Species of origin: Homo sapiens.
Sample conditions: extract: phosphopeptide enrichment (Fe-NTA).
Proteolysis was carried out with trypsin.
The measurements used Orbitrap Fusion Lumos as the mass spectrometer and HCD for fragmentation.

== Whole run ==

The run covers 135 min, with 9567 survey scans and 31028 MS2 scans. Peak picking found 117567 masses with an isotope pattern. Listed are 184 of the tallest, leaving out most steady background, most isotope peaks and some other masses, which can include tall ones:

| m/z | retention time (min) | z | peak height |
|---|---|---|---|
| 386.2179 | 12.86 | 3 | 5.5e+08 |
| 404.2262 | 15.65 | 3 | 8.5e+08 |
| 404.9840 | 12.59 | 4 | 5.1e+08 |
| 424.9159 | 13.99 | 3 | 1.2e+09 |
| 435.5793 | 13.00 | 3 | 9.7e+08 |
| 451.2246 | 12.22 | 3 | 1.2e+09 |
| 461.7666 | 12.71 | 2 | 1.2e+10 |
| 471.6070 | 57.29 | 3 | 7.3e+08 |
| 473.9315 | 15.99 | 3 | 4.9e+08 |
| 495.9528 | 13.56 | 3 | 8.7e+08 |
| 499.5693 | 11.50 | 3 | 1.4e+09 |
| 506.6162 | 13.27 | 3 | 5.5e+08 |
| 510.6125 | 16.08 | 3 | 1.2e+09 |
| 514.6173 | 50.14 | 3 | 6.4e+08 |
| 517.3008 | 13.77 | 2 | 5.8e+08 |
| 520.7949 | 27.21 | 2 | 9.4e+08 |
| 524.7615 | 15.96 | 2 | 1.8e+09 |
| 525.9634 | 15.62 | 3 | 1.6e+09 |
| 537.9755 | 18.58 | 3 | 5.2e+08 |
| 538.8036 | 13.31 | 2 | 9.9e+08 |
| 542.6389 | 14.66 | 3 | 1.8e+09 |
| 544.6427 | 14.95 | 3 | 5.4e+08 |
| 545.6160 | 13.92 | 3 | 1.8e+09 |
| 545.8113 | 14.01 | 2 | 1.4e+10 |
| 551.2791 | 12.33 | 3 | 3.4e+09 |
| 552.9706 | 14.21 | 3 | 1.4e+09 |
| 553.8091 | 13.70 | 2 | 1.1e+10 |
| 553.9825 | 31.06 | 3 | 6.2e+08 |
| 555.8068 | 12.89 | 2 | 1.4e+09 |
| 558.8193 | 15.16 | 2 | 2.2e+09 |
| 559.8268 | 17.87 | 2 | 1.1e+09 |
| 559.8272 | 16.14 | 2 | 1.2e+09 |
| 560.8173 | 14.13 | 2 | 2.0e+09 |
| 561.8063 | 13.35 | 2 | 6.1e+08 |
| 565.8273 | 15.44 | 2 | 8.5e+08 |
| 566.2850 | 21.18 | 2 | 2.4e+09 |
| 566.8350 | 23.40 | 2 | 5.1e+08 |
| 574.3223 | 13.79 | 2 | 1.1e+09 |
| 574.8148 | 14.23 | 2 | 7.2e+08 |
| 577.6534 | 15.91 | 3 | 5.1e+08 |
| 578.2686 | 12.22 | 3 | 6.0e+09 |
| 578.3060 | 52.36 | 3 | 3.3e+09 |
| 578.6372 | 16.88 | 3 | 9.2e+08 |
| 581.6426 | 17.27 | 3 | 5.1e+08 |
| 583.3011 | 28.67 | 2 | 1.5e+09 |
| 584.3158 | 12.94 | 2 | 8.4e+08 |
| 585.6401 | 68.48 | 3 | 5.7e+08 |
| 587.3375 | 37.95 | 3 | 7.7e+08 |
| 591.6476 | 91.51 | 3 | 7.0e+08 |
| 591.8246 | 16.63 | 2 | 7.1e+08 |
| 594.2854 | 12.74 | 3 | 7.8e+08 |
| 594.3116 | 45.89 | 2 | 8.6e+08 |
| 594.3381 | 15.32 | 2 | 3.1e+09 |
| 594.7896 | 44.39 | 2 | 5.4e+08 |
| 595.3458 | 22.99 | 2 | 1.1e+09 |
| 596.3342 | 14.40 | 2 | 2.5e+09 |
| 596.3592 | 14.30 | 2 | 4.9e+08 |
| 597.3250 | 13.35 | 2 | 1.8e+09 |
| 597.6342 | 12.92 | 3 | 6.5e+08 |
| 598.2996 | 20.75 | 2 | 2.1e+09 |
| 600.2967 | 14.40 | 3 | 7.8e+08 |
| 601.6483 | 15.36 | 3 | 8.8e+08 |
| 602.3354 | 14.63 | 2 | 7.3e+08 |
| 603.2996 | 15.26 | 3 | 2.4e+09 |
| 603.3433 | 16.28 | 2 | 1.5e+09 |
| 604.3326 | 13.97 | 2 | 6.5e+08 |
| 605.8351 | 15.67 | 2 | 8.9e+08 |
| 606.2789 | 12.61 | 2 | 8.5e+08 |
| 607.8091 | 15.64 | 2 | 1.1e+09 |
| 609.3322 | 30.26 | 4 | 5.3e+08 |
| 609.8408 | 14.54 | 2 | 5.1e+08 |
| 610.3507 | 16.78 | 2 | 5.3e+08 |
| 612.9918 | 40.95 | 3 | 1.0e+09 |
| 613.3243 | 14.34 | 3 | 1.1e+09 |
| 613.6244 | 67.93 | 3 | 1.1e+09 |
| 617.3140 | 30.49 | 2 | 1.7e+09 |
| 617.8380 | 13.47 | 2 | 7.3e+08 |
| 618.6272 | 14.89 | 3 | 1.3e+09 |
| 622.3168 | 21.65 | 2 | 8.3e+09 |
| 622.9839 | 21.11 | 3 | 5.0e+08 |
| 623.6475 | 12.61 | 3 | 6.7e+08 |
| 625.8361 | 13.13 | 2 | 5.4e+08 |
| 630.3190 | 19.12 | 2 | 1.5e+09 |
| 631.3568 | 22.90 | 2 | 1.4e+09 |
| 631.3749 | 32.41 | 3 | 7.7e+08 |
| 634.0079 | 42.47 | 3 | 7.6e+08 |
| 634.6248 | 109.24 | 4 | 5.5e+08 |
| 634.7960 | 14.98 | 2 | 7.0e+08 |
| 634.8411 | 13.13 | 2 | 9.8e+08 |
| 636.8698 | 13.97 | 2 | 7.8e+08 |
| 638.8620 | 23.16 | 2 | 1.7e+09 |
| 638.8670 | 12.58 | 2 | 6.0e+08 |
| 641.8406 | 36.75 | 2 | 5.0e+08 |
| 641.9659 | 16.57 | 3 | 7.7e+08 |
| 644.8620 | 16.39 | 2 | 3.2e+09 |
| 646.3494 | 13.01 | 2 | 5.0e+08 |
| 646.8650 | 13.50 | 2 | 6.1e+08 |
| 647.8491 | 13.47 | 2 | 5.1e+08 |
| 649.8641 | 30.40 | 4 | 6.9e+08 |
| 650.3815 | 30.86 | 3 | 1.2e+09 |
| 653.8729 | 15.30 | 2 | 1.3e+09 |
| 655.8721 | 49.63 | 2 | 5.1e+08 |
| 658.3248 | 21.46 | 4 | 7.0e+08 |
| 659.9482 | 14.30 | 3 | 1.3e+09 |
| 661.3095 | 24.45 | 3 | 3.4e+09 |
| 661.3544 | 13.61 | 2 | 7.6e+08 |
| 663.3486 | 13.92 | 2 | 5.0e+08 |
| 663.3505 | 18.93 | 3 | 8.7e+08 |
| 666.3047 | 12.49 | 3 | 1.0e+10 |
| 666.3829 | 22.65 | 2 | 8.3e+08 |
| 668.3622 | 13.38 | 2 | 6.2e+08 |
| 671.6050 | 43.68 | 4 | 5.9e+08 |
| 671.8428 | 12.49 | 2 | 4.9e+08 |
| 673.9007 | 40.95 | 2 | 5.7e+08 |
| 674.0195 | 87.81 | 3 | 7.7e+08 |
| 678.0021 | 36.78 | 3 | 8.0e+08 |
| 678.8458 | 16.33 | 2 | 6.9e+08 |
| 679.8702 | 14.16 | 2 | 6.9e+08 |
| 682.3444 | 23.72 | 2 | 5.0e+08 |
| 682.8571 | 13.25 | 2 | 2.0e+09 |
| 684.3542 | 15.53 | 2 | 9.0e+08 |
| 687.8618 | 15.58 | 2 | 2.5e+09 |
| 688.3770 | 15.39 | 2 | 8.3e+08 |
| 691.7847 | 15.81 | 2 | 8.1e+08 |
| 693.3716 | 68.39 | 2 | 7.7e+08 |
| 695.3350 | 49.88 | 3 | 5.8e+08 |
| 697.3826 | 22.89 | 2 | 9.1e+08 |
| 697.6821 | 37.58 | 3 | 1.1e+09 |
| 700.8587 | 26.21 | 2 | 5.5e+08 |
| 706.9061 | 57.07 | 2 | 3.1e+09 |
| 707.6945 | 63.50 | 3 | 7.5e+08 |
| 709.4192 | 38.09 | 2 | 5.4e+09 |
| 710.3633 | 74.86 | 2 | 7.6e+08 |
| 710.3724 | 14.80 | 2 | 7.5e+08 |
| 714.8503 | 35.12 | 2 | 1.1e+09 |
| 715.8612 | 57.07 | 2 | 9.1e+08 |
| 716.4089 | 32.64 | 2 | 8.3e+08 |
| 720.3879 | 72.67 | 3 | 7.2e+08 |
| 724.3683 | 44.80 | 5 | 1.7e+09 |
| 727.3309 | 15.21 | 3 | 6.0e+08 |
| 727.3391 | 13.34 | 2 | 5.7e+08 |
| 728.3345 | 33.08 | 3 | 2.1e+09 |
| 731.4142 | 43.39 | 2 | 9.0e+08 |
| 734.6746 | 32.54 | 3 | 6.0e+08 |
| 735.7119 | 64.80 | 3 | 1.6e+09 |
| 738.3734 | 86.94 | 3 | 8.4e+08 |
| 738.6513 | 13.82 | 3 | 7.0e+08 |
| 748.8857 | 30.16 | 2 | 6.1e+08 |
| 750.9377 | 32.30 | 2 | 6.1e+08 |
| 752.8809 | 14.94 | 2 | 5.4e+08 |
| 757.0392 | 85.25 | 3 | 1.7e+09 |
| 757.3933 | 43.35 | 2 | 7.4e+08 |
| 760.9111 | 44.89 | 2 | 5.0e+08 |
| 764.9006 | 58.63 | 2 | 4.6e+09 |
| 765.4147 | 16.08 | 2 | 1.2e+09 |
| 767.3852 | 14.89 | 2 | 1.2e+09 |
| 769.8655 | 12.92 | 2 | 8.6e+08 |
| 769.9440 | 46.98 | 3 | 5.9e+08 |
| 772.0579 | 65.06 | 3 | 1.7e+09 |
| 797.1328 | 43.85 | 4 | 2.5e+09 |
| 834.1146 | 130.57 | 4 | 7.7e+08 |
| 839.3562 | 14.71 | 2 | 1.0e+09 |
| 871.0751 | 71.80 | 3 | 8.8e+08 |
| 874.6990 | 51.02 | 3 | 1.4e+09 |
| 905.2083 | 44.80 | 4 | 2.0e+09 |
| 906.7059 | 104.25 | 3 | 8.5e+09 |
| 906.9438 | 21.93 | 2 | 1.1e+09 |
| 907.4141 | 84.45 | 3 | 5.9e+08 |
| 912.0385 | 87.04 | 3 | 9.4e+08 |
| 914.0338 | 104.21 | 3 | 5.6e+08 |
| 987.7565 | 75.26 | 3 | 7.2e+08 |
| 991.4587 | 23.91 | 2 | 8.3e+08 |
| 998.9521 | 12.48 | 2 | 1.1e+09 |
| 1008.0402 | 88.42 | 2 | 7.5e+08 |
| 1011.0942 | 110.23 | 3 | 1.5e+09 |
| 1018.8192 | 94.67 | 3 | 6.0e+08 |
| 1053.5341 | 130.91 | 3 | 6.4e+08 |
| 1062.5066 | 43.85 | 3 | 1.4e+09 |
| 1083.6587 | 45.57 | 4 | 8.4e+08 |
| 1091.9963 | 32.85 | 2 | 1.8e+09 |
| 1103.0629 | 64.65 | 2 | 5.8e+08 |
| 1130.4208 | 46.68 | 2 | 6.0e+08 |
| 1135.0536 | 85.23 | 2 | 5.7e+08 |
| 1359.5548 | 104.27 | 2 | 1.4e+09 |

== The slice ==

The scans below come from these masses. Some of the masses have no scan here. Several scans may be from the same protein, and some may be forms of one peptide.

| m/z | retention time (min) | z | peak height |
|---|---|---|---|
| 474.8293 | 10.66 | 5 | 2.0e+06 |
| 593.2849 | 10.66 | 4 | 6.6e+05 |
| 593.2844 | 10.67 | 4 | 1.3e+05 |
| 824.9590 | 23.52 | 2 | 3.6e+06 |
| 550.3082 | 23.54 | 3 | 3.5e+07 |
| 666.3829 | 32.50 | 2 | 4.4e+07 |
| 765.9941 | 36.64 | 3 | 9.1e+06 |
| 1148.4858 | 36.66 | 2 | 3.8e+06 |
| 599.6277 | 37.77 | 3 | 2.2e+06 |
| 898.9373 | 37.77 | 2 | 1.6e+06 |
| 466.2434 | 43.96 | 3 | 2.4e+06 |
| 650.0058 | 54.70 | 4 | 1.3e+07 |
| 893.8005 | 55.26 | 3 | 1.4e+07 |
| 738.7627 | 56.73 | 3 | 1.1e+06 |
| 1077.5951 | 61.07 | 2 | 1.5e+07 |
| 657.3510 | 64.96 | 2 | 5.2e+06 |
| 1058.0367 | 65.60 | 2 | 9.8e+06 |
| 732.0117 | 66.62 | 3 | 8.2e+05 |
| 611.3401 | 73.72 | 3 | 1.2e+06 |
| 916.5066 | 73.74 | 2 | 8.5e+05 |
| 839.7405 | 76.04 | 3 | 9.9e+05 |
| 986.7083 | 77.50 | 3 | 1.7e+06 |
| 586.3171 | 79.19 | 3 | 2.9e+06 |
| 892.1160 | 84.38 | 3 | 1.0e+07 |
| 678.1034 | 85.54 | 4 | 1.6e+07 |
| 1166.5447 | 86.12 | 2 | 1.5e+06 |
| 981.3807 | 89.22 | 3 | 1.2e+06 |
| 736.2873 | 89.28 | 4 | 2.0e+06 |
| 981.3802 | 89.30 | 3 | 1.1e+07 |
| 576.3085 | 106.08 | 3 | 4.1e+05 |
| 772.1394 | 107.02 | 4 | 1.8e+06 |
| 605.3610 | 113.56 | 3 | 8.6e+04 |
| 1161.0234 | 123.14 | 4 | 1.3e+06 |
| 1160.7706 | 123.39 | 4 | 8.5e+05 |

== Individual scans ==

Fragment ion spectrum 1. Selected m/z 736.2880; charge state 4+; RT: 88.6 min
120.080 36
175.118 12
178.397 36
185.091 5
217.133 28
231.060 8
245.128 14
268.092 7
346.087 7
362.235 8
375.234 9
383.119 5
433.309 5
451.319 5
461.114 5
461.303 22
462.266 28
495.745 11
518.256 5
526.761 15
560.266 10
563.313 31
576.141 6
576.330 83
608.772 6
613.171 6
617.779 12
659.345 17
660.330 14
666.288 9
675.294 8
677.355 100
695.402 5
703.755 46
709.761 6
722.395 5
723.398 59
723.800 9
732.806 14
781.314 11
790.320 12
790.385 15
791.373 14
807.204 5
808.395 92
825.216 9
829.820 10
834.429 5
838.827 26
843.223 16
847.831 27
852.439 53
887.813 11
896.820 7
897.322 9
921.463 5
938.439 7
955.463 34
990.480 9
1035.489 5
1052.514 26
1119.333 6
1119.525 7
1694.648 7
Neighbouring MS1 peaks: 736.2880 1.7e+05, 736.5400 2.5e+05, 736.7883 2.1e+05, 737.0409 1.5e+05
Identified fragments: 175.118 (y1 +R); 375.234 (y3 +SL); 462.266 (y4 +S); 563.313 (y5 +T); 677.355 (y6 +N); 808.395 (y7 +M); 955.463 (y8 +F); 1052.514 (y9 +P); 526.761 (y9^2); 362.235 (b1 +(+304.21)-G); 461.303 (b2 +V); 576.330 (b3 +D); 723.398 (b4 +F); 852.439 (b5 +E); 659.345 (y6-18); 660.330 (y6-17); 790.385 (y7-18); 791.373 (y7-17); 938.439 (y8-17); 1035.489 (y9-17); 834.429 (b5-18); 921.463 (b6-98); 433.309 (a2); 695.402 (a4); 217.133 (int. PF-28); 231.060 (int. DD); 245.128 (int. PF); 346.087 (int. DDD); 461.114 (int. DDDD); 120.080 (immonium F)
Candidate sequences:
* (+304.21)-GVDFES(+79.97)S(+79.97)EDDDDDPFMNTSSLR - very strong, 99%

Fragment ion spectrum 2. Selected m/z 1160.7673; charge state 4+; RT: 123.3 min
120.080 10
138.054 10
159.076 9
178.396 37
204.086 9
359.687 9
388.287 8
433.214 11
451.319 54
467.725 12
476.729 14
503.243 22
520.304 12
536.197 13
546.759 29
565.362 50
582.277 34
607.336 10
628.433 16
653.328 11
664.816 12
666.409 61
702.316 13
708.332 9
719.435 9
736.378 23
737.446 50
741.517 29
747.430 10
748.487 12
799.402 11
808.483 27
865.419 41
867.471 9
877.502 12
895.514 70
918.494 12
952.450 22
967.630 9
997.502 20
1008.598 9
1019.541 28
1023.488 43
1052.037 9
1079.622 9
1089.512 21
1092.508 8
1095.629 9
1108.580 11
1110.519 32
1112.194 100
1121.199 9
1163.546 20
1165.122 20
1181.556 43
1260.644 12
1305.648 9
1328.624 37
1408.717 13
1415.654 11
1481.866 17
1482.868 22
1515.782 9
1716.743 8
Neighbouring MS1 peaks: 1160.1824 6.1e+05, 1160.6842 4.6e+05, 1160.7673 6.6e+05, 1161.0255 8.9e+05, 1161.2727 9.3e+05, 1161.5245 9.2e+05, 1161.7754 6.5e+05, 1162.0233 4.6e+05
Identified fragments: 451.319 (y1 +K(+304.21)); 565.362 (y2 +N); 666.409 (y3 +T); 737.446 (y4 +A); 808.483 (y5 +A); 895.514 (y6 +S); 1008.598 (y7 +I); 1095.629 (y8 +S); 520.304 (b2 +(+304.21)-SQ); 607.336 (b3 +S); 736.378 (b4 +E); 865.419 (b5 +E); 952.450 (b6 +S); 1023.488 (b7 +A); 1110.519 (b8 +S); 1181.556 (b9 +A); 1328.624 (b10 +F); 1415.654 (b11 +S); 1716.743 (b14 +ADD); 719.435 (y4-18); 877.502 (y6-18); 1092.508 (b8-18); 1163.546 (b9-18); 159.076 (int. SA); 120.080 (immonium F)
Candidate sequences:
* (+304.21)-SQSEESASAFSADDLMS(+79.97)IDLAEQMANDSDDSISAATNK(+304.21) - weak, 55%
* (+304.21)-SQSEESASAFSADDLMSIDLAEQMANDS(+79.97)DDSISAATNK(+304.21) - weak, 40%

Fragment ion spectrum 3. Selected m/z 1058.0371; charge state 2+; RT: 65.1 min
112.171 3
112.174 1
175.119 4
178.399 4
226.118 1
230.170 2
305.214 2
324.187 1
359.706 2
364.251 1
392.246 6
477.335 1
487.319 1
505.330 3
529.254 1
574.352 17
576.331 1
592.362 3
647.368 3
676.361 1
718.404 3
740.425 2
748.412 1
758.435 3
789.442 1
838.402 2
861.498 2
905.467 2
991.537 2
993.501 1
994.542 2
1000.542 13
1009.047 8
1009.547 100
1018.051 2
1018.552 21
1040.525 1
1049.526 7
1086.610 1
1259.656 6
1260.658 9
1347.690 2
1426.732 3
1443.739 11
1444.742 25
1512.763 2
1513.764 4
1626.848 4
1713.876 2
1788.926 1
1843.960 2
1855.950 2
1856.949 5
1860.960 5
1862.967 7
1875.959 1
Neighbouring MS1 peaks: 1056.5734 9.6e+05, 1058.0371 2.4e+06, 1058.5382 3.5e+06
Identified fragments: 175.119 (y1 +R); 676.361 (y6); 905.467 (y9 +SAA); 1049.526 (y11 +GS); 1259.656 (y13 +PL); 1443.739 (y15 +PS); 392.246 (b1 +(+304.21)-S); 505.330 (b2 +L); 1512.763 (y16-98); 487.319 (b2-18); 574.352 (b3-98); 758.435 (b5-98); 838.402 (b5-18); 364.251 (a1); 477.335 (a2); 1009.047 (p-98^2); 305.214 (whole tag)
Candidate sequences:
* (+304.21)-SLS(+79.97)PSPLGSSAASTALER - strong, 90%

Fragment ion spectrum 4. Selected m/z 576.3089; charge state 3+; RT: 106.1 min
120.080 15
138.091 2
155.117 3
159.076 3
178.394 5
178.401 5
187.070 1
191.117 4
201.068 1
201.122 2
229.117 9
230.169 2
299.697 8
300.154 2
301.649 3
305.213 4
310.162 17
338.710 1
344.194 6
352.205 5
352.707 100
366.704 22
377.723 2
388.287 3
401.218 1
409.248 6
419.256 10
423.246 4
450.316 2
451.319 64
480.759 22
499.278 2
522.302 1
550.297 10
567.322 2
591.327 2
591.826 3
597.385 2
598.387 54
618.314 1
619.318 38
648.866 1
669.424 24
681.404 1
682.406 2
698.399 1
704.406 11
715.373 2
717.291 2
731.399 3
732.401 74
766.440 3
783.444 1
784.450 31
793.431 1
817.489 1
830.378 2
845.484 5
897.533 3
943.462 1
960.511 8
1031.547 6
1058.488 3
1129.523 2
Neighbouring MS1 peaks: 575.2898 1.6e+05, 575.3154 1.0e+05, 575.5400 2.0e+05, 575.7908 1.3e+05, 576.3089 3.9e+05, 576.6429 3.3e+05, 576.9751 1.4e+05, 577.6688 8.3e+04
Identified fragments: 451.319 (y1 +K(+304.21)); 598.387 (y2 +F); 299.697 (y2^2); 669.424 (y3 +A); 784.450 (y4 +D); 897.533 (y5 +I); 419.256 (b1 +(+304.21)-N); 550.297 (b2 +M); 717.291 (b3 +S(+79.97)); 830.378 (b4 +I); 943.462 (b5 +I); 1058.488 (b6 +D); 1129.523 (b7 +A); 766.440 (y4-18); 619.318 (b3-98); 732.401 (b4-98); 845.484 (b5-98); 960.511 (b6-98); 1031.547 (b7-98); 522.302 (a2); 159.076 (int. DA-28); 187.070 (int. DA); 201.122 (int. ID-28); 229.117 (int. ID); 300.154 (int. IDA); 120.080 (immonium F); 305.213 (whole tag)
Candidate sequences:
* (+304.21)-NMS(+79.97)IIDAFK(+304.21) - very strong, 99%

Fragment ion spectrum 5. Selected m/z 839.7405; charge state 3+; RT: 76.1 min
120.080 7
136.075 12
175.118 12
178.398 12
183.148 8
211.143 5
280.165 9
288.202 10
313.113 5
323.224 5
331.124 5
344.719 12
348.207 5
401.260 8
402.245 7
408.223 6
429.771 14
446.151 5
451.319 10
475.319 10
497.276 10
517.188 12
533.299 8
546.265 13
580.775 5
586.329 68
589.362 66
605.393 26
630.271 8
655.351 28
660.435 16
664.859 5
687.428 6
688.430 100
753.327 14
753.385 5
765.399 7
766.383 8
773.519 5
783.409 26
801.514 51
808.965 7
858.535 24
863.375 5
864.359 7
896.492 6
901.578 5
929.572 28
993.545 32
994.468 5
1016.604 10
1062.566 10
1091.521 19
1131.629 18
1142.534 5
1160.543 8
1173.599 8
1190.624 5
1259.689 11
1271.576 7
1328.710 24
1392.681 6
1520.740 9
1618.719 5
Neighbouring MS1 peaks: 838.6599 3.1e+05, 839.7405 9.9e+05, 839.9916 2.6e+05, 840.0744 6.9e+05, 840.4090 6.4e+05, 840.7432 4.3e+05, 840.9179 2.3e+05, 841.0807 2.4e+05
Identified fragments: 175.118 (y1 +R); 288.202 (y2 +L); 402.245 (y3 +N); 586.329 (y5 +PS); 753.327 (y6 +S(+79.97)); 994.468 (y8 +LQ); 1091.521 (y9 +P); 546.265 (y9^2); 475.319 (b2 +(+304.21)-GL); 589.362 (b3 +N); 688.430 (b4 +V); 801.514 (b5 +I); 858.535 (b6 +G); 929.572 (b7 +A); 1016.604 (b8 +S); 1131.629 (b9 +D); 1259.689 (b10 +Q); 655.351 (y6-98); 783.409 (y7-98); 863.375 (y7-18); 864.359 (y7-17); 896.492 (y8-98); 993.545 (y9-98); 497.276 (y9-98^2); 1160.543 (y10-98); 580.775 (y10-98^2); 1618.719 (y15-98); 1328.710 (b11-98); 660.435 (a4); 773.519 (a5); 901.578 (a7); 183.148 (int. PL-28); 211.143 (int. PL); 313.113 (int. SDQ-18); 331.124 (int. SDQ)
Candidate sequences:
* (+304.21)-GLNVIGASDQS(+79.97)PLQS(+79.97)PSNLR - very strong, 98%

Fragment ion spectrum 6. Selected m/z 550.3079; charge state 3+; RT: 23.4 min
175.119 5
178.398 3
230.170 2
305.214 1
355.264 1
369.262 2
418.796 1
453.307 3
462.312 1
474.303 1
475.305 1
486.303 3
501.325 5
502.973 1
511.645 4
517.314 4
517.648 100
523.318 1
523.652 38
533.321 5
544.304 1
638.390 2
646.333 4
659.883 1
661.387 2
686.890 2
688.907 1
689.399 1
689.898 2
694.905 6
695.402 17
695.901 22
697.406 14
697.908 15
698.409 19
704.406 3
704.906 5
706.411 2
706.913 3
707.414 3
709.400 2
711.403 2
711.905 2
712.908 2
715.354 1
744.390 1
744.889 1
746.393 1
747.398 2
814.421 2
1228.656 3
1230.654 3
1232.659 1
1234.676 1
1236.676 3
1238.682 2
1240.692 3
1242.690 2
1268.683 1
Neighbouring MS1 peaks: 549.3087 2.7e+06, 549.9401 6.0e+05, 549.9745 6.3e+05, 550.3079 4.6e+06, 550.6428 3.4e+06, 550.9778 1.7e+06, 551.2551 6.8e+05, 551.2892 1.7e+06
Identified fragments: 175.119 (y1 +R); 486.303 (y4 +PLT); 646.333 (y5 +C(+57.02)); 369.262 (b1^2 +(+304.21)-K(+304.21)); 418.796 (b2^2 +V); 715.354 (y6-98); 814.421 (y7-98); 453.307 (b3-98^2); 533.321 (b4-98^2); 638.390 (b6-98^2); 688.907 (b7-98^2); 517.648 (p-98^3); 544.304 (p-18^3); 305.214 (whole tag)
Candidate sequences:
* (+304.21)-K(+304.21)VS(+79.97)C(+57.02)PLTR - very strong, 99%

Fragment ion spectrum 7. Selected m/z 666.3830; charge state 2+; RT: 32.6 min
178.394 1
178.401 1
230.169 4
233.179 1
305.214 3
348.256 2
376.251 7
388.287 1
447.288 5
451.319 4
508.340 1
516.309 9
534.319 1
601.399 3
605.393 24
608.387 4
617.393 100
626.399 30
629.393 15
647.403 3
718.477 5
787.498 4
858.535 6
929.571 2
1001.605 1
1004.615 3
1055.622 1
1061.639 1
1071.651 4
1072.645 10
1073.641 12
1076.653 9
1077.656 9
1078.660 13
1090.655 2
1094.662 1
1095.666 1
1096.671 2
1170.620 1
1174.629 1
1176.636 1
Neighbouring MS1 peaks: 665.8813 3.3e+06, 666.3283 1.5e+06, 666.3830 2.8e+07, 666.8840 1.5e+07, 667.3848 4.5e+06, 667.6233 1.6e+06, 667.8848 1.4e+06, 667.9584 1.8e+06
Identified fragments: 451.319 (y1 +K(+304.21)); 508.340 (y2 +G); 605.393 (y3 +P); 718.477 (y4 +L); 376.251 (b1 +(+304.21)-A); 447.288 (b2 +A); 787.498 (y5-98); 858.535 (y6-98); 516.309 (b3-98); 629.393 (b4-98); 348.256 (a1); 617.393 (p-98^2); 305.214 (whole tag)
Candidate sequences:
* (+304.21)-AAS(+79.97)LPGK(+304.21) - very strong, 99%

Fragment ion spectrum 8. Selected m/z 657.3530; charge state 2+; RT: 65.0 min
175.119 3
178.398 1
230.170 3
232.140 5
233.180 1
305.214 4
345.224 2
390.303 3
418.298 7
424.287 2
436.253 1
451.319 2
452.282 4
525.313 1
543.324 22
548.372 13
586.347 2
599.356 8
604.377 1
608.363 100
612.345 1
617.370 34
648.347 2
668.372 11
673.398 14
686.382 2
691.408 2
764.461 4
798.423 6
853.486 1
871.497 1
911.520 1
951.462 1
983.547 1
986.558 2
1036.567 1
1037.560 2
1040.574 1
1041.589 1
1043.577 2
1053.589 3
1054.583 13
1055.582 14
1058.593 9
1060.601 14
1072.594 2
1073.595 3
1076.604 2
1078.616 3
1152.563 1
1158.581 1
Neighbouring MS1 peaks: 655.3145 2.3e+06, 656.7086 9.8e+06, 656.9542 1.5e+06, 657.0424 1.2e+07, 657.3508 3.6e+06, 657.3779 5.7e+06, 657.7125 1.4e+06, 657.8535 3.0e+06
Identified fragments: 175.119 (y1 +R); 232.140 (y2 +G); 345.224 (y3 +I); 543.324 (y5 +PT); 418.298 (b1 +(+304.21)-I); 604.377 (b2 +W); 525.313 (y5-18); 612.345 (y6-98); 798.423 (y7-98); 673.398 (b3-98); 871.497 (b5-98); 951.462 (b5-18); 390.303 (a1); 608.363 (p-98^2); 648.347 (p-18^2); 305.214 (whole tag)
Candidate sequences:
* (+304.21)-IWS(+79.97)PTIGR - very strong, 99%

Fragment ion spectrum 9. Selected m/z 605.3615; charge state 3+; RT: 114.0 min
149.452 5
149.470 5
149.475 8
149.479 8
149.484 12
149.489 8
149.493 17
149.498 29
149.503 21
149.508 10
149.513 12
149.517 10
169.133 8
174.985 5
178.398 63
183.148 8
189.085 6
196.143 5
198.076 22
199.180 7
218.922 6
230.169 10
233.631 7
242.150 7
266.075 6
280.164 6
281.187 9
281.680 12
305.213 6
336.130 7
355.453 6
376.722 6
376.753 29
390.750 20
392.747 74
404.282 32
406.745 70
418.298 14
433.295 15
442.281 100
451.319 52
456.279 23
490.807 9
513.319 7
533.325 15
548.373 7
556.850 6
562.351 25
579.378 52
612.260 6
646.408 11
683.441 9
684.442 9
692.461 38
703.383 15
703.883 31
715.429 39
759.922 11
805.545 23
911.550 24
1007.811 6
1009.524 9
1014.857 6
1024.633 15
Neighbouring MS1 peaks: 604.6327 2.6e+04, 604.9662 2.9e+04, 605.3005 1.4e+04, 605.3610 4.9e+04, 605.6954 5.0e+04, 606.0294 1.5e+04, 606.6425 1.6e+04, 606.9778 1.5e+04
Identified fragments: 451.319 (y1 +K(+304.21)); 579.378 (y2 +Q); 692.461 (y3 +L); 805.545 (y4 +L); 418.298 (b1 +(+304.21)-I); 533.325 (b2 +D); 646.408 (b3 +I); 1009.524 (b6 +S(+79.97)PV); 562.351 (y2-17); 281.680 (y2-17^2); 715.429 (b4-98); 911.550 (b6-98); 1024.633 (b7-98); 305.213 (whole tag)
Candidate sequences:
* (+304.21)-IDIS(+79.97)PVLLQK(+304.21) - very strong, 99%

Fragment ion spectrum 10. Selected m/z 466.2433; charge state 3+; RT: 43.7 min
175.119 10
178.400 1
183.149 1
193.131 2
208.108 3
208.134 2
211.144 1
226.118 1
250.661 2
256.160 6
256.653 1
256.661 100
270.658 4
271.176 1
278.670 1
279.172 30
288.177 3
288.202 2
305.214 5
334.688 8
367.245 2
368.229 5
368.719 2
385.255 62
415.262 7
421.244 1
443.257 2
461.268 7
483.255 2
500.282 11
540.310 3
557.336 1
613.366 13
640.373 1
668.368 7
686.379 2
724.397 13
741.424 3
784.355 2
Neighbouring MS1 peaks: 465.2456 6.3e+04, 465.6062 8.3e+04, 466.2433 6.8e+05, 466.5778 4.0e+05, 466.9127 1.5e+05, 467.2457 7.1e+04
Identified fragments: 175.119 (y1 +R); 288.202 (y2 +L); 385.255 (y3 +P); 193.131 (y3^2); 500.282 (y4 +D); 613.366 (y5 +L); 741.424 (y6 +Q); 784.355 (b4); 271.176 (y2-17); 367.245 (y3-18); 368.229 (y3-17); 483.255 (y4-17); 724.397 (y6-17); 461.268 (b2-98); 686.379 (b4-98); 183.149 (int. PL-28); 211.144 (int. PL); 226.118 (int. PQ); 305.214 (whole tag)
Candidate sequences:
* (+304.21)-SS(+79.97)PQLDPLR - moderate, 75%
* (+304.21)-S(+79.97)SPQLDPLR - very weak, 25%

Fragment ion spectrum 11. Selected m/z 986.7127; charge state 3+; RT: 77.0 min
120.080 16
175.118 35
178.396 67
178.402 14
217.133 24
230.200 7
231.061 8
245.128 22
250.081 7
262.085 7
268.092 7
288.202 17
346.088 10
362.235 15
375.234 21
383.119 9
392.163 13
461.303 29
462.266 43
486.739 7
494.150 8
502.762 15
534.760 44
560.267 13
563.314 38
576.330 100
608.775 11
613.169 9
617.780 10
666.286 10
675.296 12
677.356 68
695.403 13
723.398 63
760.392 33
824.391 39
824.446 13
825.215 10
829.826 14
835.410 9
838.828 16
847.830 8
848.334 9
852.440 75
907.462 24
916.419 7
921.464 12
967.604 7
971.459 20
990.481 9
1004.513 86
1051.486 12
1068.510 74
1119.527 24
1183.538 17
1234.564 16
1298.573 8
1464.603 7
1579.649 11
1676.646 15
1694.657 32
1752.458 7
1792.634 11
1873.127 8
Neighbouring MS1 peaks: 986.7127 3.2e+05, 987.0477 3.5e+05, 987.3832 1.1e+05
Compared with scan 1, the neutral mass is about 15.99 Da heavier. Shared peaks include that scan's b3, b4, b5, y1, y3, y4, y5 and y6. Shifted by that mass, divided by the ion's charge: that scan's y7 to 824.391, y8 to 971.459, y9 to 1068.510, y9^2 to 534.760.
Identified fragments: 175.118 (y1 +R); 288.202 (y2 +L); 375.234 (y3 +S); 462.266 (y4 +S); 563.314 (y5 +T); 677.356 (y6 +N); 824.391 (y7 +M(+15.99)); 971.459 (y8 +F); 1068.510 (y9 +P); 534.760 (y9^2); 1183.538 (y10 +D); 1298.573 (y11 +D); 362.235 (b1 +(+304.21)-G); 461.303 (b2 +V); 576.330 (b3 +D); 723.398 (b4 +F); 852.440 (b5 +E); 760.392 (y7-64); 907.462 (y8-64); 1004.513 (y9-64); 1051.486 (y9-17); 502.762 (y9-64^2); 1234.564 (y11-64); 1579.649 (y14-64); 921.464 (b6-98); 1792.634 (b13-98); 695.403 (a4); 824.446 (a5); 217.133 (int. PF-28); 231.061 (int. DD); 245.128 (int. PF); 262.085 (int. M(+15.99)N); 346.088 (int. DDD); 392.163 (int. PFM(+15.99)); 120.080 (immonium F)
Candidate sequences:
* (+304.21)-GVDFES(+79.97)S(+79.97)EDDDDDPFM(+15.99)NTSSLR - very strong, 99%

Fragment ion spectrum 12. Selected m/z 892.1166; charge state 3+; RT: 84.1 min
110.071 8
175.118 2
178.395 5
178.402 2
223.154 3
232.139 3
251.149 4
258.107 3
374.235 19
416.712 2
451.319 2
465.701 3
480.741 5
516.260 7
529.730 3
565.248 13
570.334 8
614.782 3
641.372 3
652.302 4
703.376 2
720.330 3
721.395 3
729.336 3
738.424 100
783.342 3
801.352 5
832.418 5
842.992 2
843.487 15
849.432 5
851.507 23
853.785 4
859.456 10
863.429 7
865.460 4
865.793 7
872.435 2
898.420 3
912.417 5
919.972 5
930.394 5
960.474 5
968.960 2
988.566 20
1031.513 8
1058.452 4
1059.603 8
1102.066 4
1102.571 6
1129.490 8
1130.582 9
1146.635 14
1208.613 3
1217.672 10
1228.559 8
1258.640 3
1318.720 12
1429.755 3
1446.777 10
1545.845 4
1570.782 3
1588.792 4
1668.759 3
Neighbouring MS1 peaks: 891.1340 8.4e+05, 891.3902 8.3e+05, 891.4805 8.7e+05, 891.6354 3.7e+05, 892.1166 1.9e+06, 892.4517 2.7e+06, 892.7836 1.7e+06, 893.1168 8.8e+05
Identified fragments: 175.118 (y1 +R); 232.139 (y2 +G); 570.334 (y6); 641.372 (y7 +A); 738.424 (y8 +P); 851.507 (y9 +L); 988.566 (y10 +H); 1059.603 (y11 +A); 1146.635 (y12 +S); 1217.672 (y13 +A); 1318.720 (y14 +T); 1446.777 (y15 +Q); 1545.845 (y16 +V); 1102.066 (y22^2); 801.352 (b4); 930.394 (b5 +E); 1058.452 (b6 +Q); 1129.490 (b7 +A); 1228.559 (b8 +V); 912.417 (b14^2); 968.960 (b15^2 +L); 721.395 (y8-17); 1429.755 (y15-17); 652.302 (b3-18); 703.376 (b4-98); 783.342 (b4-18); 832.418 (b5-98); 960.474 (b6-98); 1031.513 (b7-98); 1130.582 (b8-98); 1258.640 (b9-98); 1588.792 (b13-98); 1668.759 (b13-18); 863.429 (b14-98^2); 919.972 (b15-98^2); 859.456 (p-98^3); 223.154 (int. HL-28); 251.149 (int. HL); 258.107 (int. EQ); 110.071 (immonium H); 1102.571 (y22^2 iso1)
Candidate sequences:
* (+304.21)-S(+79.97)PTMEQAVQTASAHLPAPAAVGR - very strong, 99%

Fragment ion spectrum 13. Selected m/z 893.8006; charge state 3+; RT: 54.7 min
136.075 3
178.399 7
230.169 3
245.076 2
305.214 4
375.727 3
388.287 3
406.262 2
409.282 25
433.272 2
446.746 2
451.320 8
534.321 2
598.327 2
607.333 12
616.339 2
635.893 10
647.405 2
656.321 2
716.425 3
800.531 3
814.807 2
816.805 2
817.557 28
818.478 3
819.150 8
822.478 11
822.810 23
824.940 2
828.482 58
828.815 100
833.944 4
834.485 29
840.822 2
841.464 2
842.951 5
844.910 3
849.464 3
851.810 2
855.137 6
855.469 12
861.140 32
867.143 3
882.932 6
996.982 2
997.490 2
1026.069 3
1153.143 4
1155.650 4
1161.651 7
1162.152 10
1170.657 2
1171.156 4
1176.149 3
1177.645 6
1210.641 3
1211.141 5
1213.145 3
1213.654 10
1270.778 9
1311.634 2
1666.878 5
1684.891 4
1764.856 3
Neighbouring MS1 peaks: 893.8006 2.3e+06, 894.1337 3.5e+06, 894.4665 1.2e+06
Identified fragments: 451.320 (y1 +K(+304.21)); 817.557 (y4 +PLR); 409.282 (y4^2); 1270.778 (y8); 635.893 (y8^2); 406.262 (b1 +(+304.21)-T); 534.321 (b2 +Q); 647.405 (b3 +L); 800.531 (y4-17); 716.425 (b4-98); 1311.634 (b9-98); 656.321 (b9-98^2); 1764.856 (b13-98); 882.932 (b13-98^2); 861.140 (p-98^3); 305.214 (whole tag)
Candidate sequences:
* (+304.21)-TQLS(+79.97)QGRSS(+79.97)PQLDPLRK(+304.21) - weak, 60%
* (+304.21)-TQLSQGRS(+79.97)S(+79.97)PQLDPLRK(+304.21) - very weak, 20%
* (+304.21)-TQLS(+79.97)QGRS(+79.97)SPQLDPLRK(+304.21) - very weak, 10%

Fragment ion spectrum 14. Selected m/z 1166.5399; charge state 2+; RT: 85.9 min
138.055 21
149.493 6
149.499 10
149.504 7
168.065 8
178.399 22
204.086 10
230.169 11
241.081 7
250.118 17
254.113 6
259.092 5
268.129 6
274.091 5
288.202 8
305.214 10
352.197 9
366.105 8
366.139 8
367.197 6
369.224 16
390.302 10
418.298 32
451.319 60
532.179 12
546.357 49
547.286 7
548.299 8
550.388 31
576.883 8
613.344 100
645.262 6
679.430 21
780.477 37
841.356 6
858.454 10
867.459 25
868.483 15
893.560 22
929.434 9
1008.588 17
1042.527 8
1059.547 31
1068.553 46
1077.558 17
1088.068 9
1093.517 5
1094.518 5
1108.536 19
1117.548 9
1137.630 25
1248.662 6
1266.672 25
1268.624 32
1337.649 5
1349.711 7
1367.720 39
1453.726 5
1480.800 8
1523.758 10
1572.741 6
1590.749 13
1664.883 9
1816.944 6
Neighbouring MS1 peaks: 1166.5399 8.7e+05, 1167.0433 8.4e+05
Identified fragments: 451.319 (y1 +K(+304.21)); 550.388 (y2 +V); 679.430 (y3 +E); 780.477 (y4 +T); 893.560 (y5 +L); 1008.588 (y6 +D); 1137.630 (y7 +E); 1266.672 (y8 +E); 1367.720 (y9 +T); 1480.800 (y10 +L); 1664.883 (y12 +PS); 1248.662 (y8-18); 1349.711 (y9-18); 1117.548 (p-98^2); 305.214 (whole tag)
Candidate sequences:
* (+42.01)-M(+15.99)EPT(+79.97)APSLTEEDLTEVK(+304.21) - strong, 95%

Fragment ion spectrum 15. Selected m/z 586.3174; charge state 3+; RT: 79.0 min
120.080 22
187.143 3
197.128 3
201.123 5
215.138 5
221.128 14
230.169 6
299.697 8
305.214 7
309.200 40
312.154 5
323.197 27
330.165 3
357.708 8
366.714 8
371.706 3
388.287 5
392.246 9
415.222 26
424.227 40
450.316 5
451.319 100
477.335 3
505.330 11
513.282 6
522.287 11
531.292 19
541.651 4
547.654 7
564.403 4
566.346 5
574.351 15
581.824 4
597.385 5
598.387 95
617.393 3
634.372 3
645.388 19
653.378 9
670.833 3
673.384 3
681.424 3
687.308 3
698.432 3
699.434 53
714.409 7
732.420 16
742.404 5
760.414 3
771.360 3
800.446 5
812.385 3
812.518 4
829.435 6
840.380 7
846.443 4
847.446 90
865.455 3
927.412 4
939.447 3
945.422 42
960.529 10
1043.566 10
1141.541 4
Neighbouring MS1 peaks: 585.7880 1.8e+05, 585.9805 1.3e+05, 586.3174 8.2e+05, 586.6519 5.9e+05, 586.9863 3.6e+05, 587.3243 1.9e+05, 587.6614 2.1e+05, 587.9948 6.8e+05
Identified fragments: 451.319 (y1 +K(+304.21)); 598.387 (y2 +F); 299.697 (y2^2); 699.434 (y3 +T); 812.518 (y4 +L); 392.246 (b1 +(+304.21)-S); 505.330 (b2 +I); 945.422 (b6); 681.424 (y3-18); 574.351 (b3-98); 645.388 (b4-98); 732.420 (b5-98); 812.385 (b5-18); 847.446 (b6-98); 927.412 (b6-18); 960.529 (b7-98); 1141.541 (b8-18); 477.335 (a2); 187.143 (int. LT-28); 197.128 (int. LT-18); 215.138 (int. LT); 312.154 (int. DLT-18); 330.165 (int. DLT); 120.080 (immonium F); 305.214 (whole tag)
Candidate sequences:
* (+304.21)-SIS(+79.97)ASDLTFK(+304.21) - very strong, 99%

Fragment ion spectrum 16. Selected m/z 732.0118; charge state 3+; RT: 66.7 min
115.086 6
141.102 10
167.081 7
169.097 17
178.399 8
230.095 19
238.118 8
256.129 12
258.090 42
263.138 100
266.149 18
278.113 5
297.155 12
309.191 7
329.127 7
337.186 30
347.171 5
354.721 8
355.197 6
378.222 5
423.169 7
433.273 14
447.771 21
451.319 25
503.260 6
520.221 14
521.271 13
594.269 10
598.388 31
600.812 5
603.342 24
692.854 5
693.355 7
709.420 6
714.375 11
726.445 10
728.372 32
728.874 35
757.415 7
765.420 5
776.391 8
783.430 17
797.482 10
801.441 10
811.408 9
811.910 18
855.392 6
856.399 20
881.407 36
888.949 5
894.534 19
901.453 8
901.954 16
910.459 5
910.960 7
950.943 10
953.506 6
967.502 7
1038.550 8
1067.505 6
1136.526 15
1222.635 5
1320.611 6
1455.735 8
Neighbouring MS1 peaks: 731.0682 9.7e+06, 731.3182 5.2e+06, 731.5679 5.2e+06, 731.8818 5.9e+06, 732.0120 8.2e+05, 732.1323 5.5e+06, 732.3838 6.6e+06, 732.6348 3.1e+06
Identified fragments: 263.138 (y2 +PF); 423.169 (y3 +C(+57.02)); 520.221 (y4 +P); 856.399 (y8); 433.273 (b1 +(+304.21)-Q); 1067.505 (b7); 603.342 (b3-98); 801.441 (b5-98); 881.407 (b5-18); 1136.526 (b8-18); 1320.611 (b10-18); 238.118 (int. PAS-18); 256.129 (int. PAS); 266.149 (int. PPA); 329.127 (int. APC(+57.02)); 337.186 (int. PPAA); 521.271 (int. PSPPAA); 594.269 (int. PPAAPC(+57.02))
Candidate sequences:
* (+304.21)-QTS(+79.97)PTPASPSPPAAPC(+57.02)PF - moderate, 80%
* (+304.21)-QT(+79.97)SPTPASPSPPAAPC(+57.02)PF - very weak, 5%

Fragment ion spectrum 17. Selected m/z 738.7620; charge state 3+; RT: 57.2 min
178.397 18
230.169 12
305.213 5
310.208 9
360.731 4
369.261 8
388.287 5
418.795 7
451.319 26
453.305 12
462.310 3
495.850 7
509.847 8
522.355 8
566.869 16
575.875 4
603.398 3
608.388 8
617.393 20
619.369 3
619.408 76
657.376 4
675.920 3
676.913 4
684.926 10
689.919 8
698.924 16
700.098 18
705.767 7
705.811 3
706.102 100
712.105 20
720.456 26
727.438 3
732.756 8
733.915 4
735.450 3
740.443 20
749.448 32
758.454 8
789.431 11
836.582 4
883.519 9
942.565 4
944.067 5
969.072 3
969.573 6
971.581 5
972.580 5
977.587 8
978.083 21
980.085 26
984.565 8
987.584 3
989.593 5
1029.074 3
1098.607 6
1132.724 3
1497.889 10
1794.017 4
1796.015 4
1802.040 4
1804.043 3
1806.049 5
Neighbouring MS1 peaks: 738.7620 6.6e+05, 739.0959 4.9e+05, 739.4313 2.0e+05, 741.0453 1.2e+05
Identified fragments: 451.319 (y1 +K(+304.21)); 522.355 (y2 +A); 619.408 (y3 +P); 310.208 (y3^2); 720.456 (y4 +T); 360.731 (y4^2); 883.519 (y5 +Y); 984.565 (y6 +T); 1098.607 (y7 +N); 369.261 (b1^2 +(+304.21)-K(+304.21)); 836.582 (b2 +V); 418.795 (b2^2); 453.305 (b3-98^2); 509.847 (b4-98^2); 1132.724 (b5-98); 566.869 (b5-98^2); 617.393 (b6-98^2); 657.376 (b6-18^2); 698.924 (b7-98^2); 1497.889 (b8-98); 749.448 (b8-98^2); 789.431 (b8-18^2); 706.102 (p-98^3); 732.756 (p-18^3); 305.213 (whole tag)
Candidate sequences:
* (+304.21)-K(+304.21)VS(+79.97)LNTYTPAK(+304.21) - very strong, 99%

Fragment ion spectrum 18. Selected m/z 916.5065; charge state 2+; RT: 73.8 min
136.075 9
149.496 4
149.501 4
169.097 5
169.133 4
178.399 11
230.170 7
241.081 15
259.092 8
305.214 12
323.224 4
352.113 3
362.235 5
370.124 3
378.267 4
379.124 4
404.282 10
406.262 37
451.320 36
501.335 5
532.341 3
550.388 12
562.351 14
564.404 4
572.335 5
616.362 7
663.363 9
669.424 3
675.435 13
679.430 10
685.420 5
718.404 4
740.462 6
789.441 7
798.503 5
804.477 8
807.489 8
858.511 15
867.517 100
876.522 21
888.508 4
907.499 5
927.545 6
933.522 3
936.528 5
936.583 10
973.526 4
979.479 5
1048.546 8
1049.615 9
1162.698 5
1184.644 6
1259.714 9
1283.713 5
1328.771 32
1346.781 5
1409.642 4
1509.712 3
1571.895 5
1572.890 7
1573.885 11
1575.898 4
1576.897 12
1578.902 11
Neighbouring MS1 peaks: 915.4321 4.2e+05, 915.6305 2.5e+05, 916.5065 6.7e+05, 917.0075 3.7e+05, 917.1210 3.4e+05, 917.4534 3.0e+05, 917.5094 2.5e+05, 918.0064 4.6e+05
Identified fragments: 451.320 (y1 +K(+304.21)); 550.388 (y2 +V); 679.430 (y3 +E); 807.489 (y4 +Q); 936.528 (y5 +E); 1049.615 (y6 +L); 1162.698 (y7 +L); 406.262 (b1 +(+304.21)-T); 616.362 (y8-98^2); 1328.771 (y9-98); 572.335 (b3-98); 685.420 (b4-98); 798.503 (b5-98); 927.545 (b6-98); 1184.644 (b8-98); 1283.713 (b9-98); 378.267 (a1); 867.517 (p-98^2); 907.499 (p-18^2); 305.214 (whole tag)
Candidate sequences:
* (+304.21)-TPS(+79.97)LLEQEVK(+304.21) - very strong, 98%

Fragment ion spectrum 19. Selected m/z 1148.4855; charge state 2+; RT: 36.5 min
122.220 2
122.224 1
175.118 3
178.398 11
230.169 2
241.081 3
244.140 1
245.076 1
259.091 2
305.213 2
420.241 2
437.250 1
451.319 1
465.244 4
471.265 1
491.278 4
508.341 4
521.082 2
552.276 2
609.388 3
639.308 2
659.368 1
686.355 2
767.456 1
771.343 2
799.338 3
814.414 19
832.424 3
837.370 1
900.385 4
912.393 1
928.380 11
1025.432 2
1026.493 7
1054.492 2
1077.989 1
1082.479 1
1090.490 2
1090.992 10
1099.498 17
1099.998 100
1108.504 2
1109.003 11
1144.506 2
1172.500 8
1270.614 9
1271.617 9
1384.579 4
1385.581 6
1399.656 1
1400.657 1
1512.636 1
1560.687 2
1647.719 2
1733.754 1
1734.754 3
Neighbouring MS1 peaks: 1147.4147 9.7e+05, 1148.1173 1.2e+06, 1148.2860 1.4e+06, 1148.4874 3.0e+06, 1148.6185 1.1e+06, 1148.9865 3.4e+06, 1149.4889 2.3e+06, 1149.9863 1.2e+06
Identified fragments: 175.118 (y1 +R); 912.393 (y8); 465.244 (b1 +(+304.21)-C(+57.02)); 552.276 (b2 +S); 639.308 (b3 +S); 799.338 (b4 +C(+57.02)); 928.380 (b5 +E); 1025.432 (b6 +P); 1172.500 (b7 +F); 1384.579 (b9 +PD); 1512.636 (b11 +GA); 244.140 (y2-98); 471.265 (y4-98); 686.355 (y6-98); 814.414 (y8-98); 1026.493 (y10-98); 1270.614 (y12-98); 1399.656 (y13-98); 1733.754 (y16-98); 437.250 (a1); 771.343 (a4); 900.385 (a5); 1144.506 (a7); 1099.498 (p-98^2); 305.213 (whole tag); 1271.617 (y12-98 iso1); 1385.581 (b9 iso1); 1400.657 (y13-98 iso1)
Candidate sequences:
* (+304.21)-C(+57.02)SSC(+57.02)EPFPDGATNNLS(+79.97)R - very strong, 98%

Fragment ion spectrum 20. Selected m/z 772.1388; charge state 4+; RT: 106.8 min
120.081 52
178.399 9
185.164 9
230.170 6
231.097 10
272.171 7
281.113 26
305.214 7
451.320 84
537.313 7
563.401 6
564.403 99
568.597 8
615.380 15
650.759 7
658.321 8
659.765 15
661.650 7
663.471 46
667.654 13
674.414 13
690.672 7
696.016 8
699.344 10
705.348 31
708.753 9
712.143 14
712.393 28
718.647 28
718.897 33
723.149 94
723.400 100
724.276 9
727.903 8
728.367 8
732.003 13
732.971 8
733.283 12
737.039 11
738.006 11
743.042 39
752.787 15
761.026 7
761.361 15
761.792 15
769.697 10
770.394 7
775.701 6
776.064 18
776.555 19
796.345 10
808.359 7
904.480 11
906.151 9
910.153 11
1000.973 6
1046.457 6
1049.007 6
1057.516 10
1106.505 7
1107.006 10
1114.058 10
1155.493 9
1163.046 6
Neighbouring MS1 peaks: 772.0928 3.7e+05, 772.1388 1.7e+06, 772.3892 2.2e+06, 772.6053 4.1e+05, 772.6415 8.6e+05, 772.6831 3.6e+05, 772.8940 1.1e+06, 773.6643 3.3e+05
Identified fragments: 451.320 (y1 +K(+304.21)); 564.403 (y2 +L); 663.471 (y3 +V); 776.555 (y4 +L); 615.380 (y13^3); 732.971 (b15^3); 1155.493 (b16^2 +L); 808.359 (b17^3 +L); 1106.505 (b16-98^2); 1163.046 (b17-98^2); 305.214 (whole tag); 1107.006 (b16-98^2 iso1)
Candidate sequences:
* (+304.21)-TS(+79.97)S(+79.97)EEEDSRREEPSLLLVLK(+304.21) - very weak, 20%
* (+304.21)-TS(+79.97)SEEEDS(+79.97)RREEPSLLLVLK(+304.21) - very weak, 15%
* (+304.21)-TSS(+79.97)EEEDS(+79.97)RREEPSLLLVLK(+304.21) - very weak, 10%
* (+304.21)-T(+79.97)S(+79.97)SEEEDSRREEPSLLLVLK(+304.21) - very weak, 10%

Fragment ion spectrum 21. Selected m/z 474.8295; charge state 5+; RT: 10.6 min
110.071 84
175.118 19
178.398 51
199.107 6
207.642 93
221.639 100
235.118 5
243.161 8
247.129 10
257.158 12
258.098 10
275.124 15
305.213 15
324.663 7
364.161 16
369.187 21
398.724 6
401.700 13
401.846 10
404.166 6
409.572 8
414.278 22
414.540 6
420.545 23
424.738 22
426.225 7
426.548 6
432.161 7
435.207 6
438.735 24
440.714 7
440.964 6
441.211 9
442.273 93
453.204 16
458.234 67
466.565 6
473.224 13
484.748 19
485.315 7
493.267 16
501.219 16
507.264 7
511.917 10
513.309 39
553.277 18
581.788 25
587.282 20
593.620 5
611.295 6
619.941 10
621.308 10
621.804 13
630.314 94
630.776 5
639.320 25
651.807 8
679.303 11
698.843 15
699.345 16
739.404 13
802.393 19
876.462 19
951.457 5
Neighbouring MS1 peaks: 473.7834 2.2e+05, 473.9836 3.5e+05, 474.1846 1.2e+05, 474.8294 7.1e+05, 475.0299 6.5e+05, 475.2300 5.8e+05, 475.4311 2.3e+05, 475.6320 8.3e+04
Identified fragments: 175.118 (y1 +R); 458.234 (y4 +PGE); 401.846 (y10^3); 630.776 (y11^2 +G); 679.303 (y12^2 +P); 453.204 (y12^3); 619.941 (y16^3); 442.273 (b1 +(+304.21)-H); 221.639 (b1^2); 513.309 (b2 +A); 257.158 (b2^2); 739.404 (b4 +PE); 876.462 (b5 +H); 438.735 (b5^2); 507.264 (b6^2 +H); 441.211 (y4-17); 398.724 (y7-98^2); 484.748 (y9-98^2); 553.277 (y10-98^2); 581.788 (y11-98^2); 630.314 (y12-98^2); 698.843 (y13-98^2); 414.278 (a1); 485.315 (a2); 235.118 (int. HP); 247.129 (int. HH-28); 275.124 (int. HH); 364.161 (int. PEH); 404.166 (int. EHH); 501.219 (int. PEHH); 110.071 (immonium H); 305.213 (whole tag); 699.345 (y13-98^2 iso1)
Candidate sequences:
* (+304.21)-HAPEHHPGHGDRLS(+79.97)PGER - very strong, 99%

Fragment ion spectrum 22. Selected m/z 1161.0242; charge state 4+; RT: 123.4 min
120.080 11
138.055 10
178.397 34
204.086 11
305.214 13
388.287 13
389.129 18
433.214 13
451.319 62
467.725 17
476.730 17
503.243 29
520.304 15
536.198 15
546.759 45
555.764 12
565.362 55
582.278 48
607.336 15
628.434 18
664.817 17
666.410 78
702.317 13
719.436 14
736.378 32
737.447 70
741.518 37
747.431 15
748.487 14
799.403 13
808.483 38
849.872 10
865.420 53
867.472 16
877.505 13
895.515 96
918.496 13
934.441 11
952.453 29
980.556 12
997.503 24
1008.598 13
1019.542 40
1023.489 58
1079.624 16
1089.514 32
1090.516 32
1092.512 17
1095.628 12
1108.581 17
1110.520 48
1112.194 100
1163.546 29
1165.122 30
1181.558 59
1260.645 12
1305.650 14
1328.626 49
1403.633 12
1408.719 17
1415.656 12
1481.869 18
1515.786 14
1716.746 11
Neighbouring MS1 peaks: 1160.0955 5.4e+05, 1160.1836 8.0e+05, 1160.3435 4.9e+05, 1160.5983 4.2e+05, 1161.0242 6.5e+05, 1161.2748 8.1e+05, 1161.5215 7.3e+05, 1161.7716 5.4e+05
Identified fragments: 451.319 (y1 +K(+304.21)); 565.362 (y2 +N); 666.410 (y3 +T); 737.447 (y4 +A); 808.483 (y5 +A); 895.515 (y6 +S); 1008.598 (y7 +I); 1095.628 (y8 +S); 520.304 (b2 +(+304.21)-SQ); 607.336 (b3 +S); 736.378 (b4 +E); 865.420 (b5 +E); 952.453 (b6 +S); 1023.489 (b7 +A); 1110.520 (b8 +S); 1181.558 (b9 +A); 1328.626 (b10 +F); 1415.656 (b11 +S); 1716.746 (b14 +ADD); 719.436 (y4-18); 877.505 (y6-18); 934.441 (b6-18); 1092.512 (b8-18); 1163.546 (b9-18); 389.129 (int. SADD); 120.080 (immonium F); 305.214 (whole tag)
Candidate sequences:
* (+304.21)-SQSEESASAFSADDLMS(+79.97)IDLAEQMANDSDDSISAATNK(+304.21) isolated at M+1 - weak, 50%
* (+304.21)-SQSEESASAFSADDLMSIDLAEQMANDS(+79.97)DDSISAATNK(+304.21) isolated at M+1 - weak, 40%

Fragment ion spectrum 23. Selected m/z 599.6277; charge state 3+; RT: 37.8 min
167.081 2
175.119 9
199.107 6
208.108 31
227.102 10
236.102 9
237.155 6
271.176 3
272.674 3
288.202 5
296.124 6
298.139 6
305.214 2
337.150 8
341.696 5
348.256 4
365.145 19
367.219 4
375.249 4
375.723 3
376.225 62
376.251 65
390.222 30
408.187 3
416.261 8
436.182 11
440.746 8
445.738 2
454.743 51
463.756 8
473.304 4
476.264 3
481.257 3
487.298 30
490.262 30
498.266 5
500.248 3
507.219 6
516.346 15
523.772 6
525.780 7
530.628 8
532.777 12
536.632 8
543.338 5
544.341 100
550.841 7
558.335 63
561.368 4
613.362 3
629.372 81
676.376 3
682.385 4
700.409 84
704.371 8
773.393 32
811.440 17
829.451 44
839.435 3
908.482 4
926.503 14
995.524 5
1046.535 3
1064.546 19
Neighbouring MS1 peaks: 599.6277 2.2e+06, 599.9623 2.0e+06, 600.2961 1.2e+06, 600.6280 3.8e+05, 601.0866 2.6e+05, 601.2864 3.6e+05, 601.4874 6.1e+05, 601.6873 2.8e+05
Identified fragments: 175.119 (y1 +R); 288.202 (y2 +L); 416.261 (y3 +Q); 487.298 (y4 +A); 558.335 (y5 +A); 629.372 (y6 +A); 700.409 (y7 +A); 829.451 (y8 +E); 926.503 (y9 +P); 463.756 (y9^2); 376.251 (b1 +(+304.21)-A); 473.304 (b2 +P); 544.341 (b3 +A); 704.371 (b4 +C(+57.02)); 271.176 (y2-17); 811.440 (y8-18); 995.524 (y10-98); 498.266 (y10-98^2); 773.393 (b5-98); 348.256 (a1); 516.346 (a3); 676.376 (a4); 199.107 (int. PE-28); 227.102 (int. PE); 298.139 (int. PEA); 305.214 (whole tag)
Candidate sequences:
* (+304.21)-APAC(+57.02)S(+79.97)PEAAAAQLR - very strong, 99%

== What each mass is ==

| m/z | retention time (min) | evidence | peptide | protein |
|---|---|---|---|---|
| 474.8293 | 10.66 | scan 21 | (+304.21)-HAPEHHPGHGDRLS(+79.97)PGER | USP42 |
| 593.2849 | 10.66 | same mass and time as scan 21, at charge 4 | (+304.21)-HAPEHHPGHGDRLS(+79.97)PGER | USP42 |
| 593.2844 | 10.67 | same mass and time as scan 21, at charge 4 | (+304.21)-HAPEHHPGHGDRLS(+79.97)PGER | USP42 |
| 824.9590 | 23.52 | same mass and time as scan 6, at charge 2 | (+304.21)-K(+304.21)VS(+79.97)C(+57.02)PLTR | FCHO1 |
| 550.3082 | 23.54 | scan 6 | (+304.21)-K(+304.21)VS(+79.97)C(+57.02)PLTR | FCHO1 |
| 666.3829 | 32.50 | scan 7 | (+304.21)-AAS(+79.97)LPGK(+304.21) | TMEM131 |
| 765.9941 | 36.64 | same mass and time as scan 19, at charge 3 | (+304.21)-C(+57.02)SSC(+57.02)EPFPDGATNNLS(+79.97)R | BCL10 |
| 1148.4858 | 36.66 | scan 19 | (+304.21)-C(+57.02)SSC(+57.02)EPFPDGATNNLS(+79.97)R | BCL10 |
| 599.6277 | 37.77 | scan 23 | (+304.21)-APAC(+57.02)S(+79.97)PEAAAAQLR | FCHO1 |
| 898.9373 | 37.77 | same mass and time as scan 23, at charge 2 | (+304.21)-APAC(+57.02)S(+79.97)PEAAAAQLR | FCHO1 |
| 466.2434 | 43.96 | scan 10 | (+304.21)-SS(+79.97)PQLDPLR (site uncertain) | LSM14A |
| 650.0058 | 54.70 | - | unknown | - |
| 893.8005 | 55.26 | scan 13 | (+304.21)-TQLS(+79.97)QGRSS(+79.97)PQLDPLRK(+304.21) (site uncertain) | LSM14A |
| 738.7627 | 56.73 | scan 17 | (+304.21)-K(+304.21)VS(+79.97)LNTYTPAK(+304.21) | PPIP5K2 |
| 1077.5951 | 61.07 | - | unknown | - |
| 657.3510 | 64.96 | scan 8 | (+304.21)-IWS(+79.97)PTIGR | TMEM131 |
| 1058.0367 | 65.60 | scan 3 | (+304.21)-SLS(+79.97)PSPLGSSAASTALER | FCHO1 |
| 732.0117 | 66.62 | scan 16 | (+304.21)-QTS(+79.97)PTPASPSPPAAPC(+57.02)PF (site uncertain) | TMEM131 |
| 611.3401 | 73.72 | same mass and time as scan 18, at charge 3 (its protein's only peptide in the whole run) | (+304.21)-TPS(+79.97)LLEQEVK(+304.21) | SLC2A4 (rests on one peptide) |
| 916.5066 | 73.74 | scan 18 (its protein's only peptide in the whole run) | (+304.21)-TPS(+79.97)LLEQEVK(+304.21) | SLC2A4 (rests on one peptide) |
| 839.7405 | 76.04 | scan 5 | (+304.21)-GLNVIGASDQS(+79.97)PLQS(+79.97)PSNLR | PLEKHA5 |
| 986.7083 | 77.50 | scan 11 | (+304.21)-GVDFES(+79.97)S(+79.97)EDDDDDPFM(+15.99)NTSSLR | MRE11 |
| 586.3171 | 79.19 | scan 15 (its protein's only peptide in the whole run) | (+304.21)-SIS(+79.97)ASDLTFK(+304.21) | CCDC18 (rests on one peptide) |
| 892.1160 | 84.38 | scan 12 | (+304.21)-S(+79.97)PTMEQAVQTASAHLPAPAAVGR | LSM14A |
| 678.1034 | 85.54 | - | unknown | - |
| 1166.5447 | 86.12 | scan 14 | (+42.01)-M(+15.99)EPT(+79.97)APSLTEEDLTEVK(+304.21) | BCL10 |
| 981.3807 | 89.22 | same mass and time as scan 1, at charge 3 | (+304.21)-GVDFES(+79.97)S(+79.97)EDDDDDPFMNTSSLR | MRE11 |
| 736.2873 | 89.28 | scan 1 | (+304.21)-GVDFES(+79.97)S(+79.97)EDDDDDPFMNTSSLR | MRE11 |
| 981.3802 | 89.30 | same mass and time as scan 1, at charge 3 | (+304.21)-GVDFES(+79.97)S(+79.97)EDDDDDPFMNTSSLR | MRE11 |
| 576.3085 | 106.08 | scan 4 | (+304.21)-NMS(+79.97)IIDAFK(+304.21) | MRE11 |
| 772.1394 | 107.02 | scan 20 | (+304.21)-TS(+79.97)S(+79.97)EEEDSRREEPSLLLVLK(+304.21) (only a guess) | PPIP5K2, if the peptide is right |
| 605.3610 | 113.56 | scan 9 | (+304.21)-IDIS(+79.97)PVLLQK(+304.21) | MRE11 |
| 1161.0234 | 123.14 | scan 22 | (+304.21)-SQSEESASAFSADDLMS(+79.97)IDLAEQMANDSDDSISAATNK(+304.21) isolated at M+1 (site uncertain) | MRE11 |
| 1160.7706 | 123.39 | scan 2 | (+304.21)-SQSEESASAFSADDLMS(+79.97)IDLAEQMANDSDDSISAATNK(+304.21) (site uncertain) | MRE11 |

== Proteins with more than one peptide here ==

- Scans 1, 2, 4, 9, 11 and 22: 4 peptides of Double-strand break repair protein MRE11 (MRE11, P49959). These scans cover residues 162-171, 531-568, 617-625 and 683-704 of its 708 residues.
- Scans 3, 6 and 23: 3 peptides of F-BAR domain only protein 1 (FCHO1, O14526). These scans cover residues 368-381, 568-575 and 583-600 of its 889 residues.
- Scans 7, 8 and 16: 3 peptides of Transmembrane protein 131 (TMEM131, Q92545). These scans cover residues 1597-1614, 1647-1653 and 1861-1868 of its 1883 residues.
- Scans 10, 12 and 13: 3 peptides of Protein LSM14 homolog A (LSM14A, Q8ND56). These scans cover residues 175-214 of its 463 residues.
- Scans 14 and 19: 2 peptides of B-cell lymphoma/leukemia 10 (BCL10, O95999). These scans cover residues 1-17 and 119-135 of its 233 residues.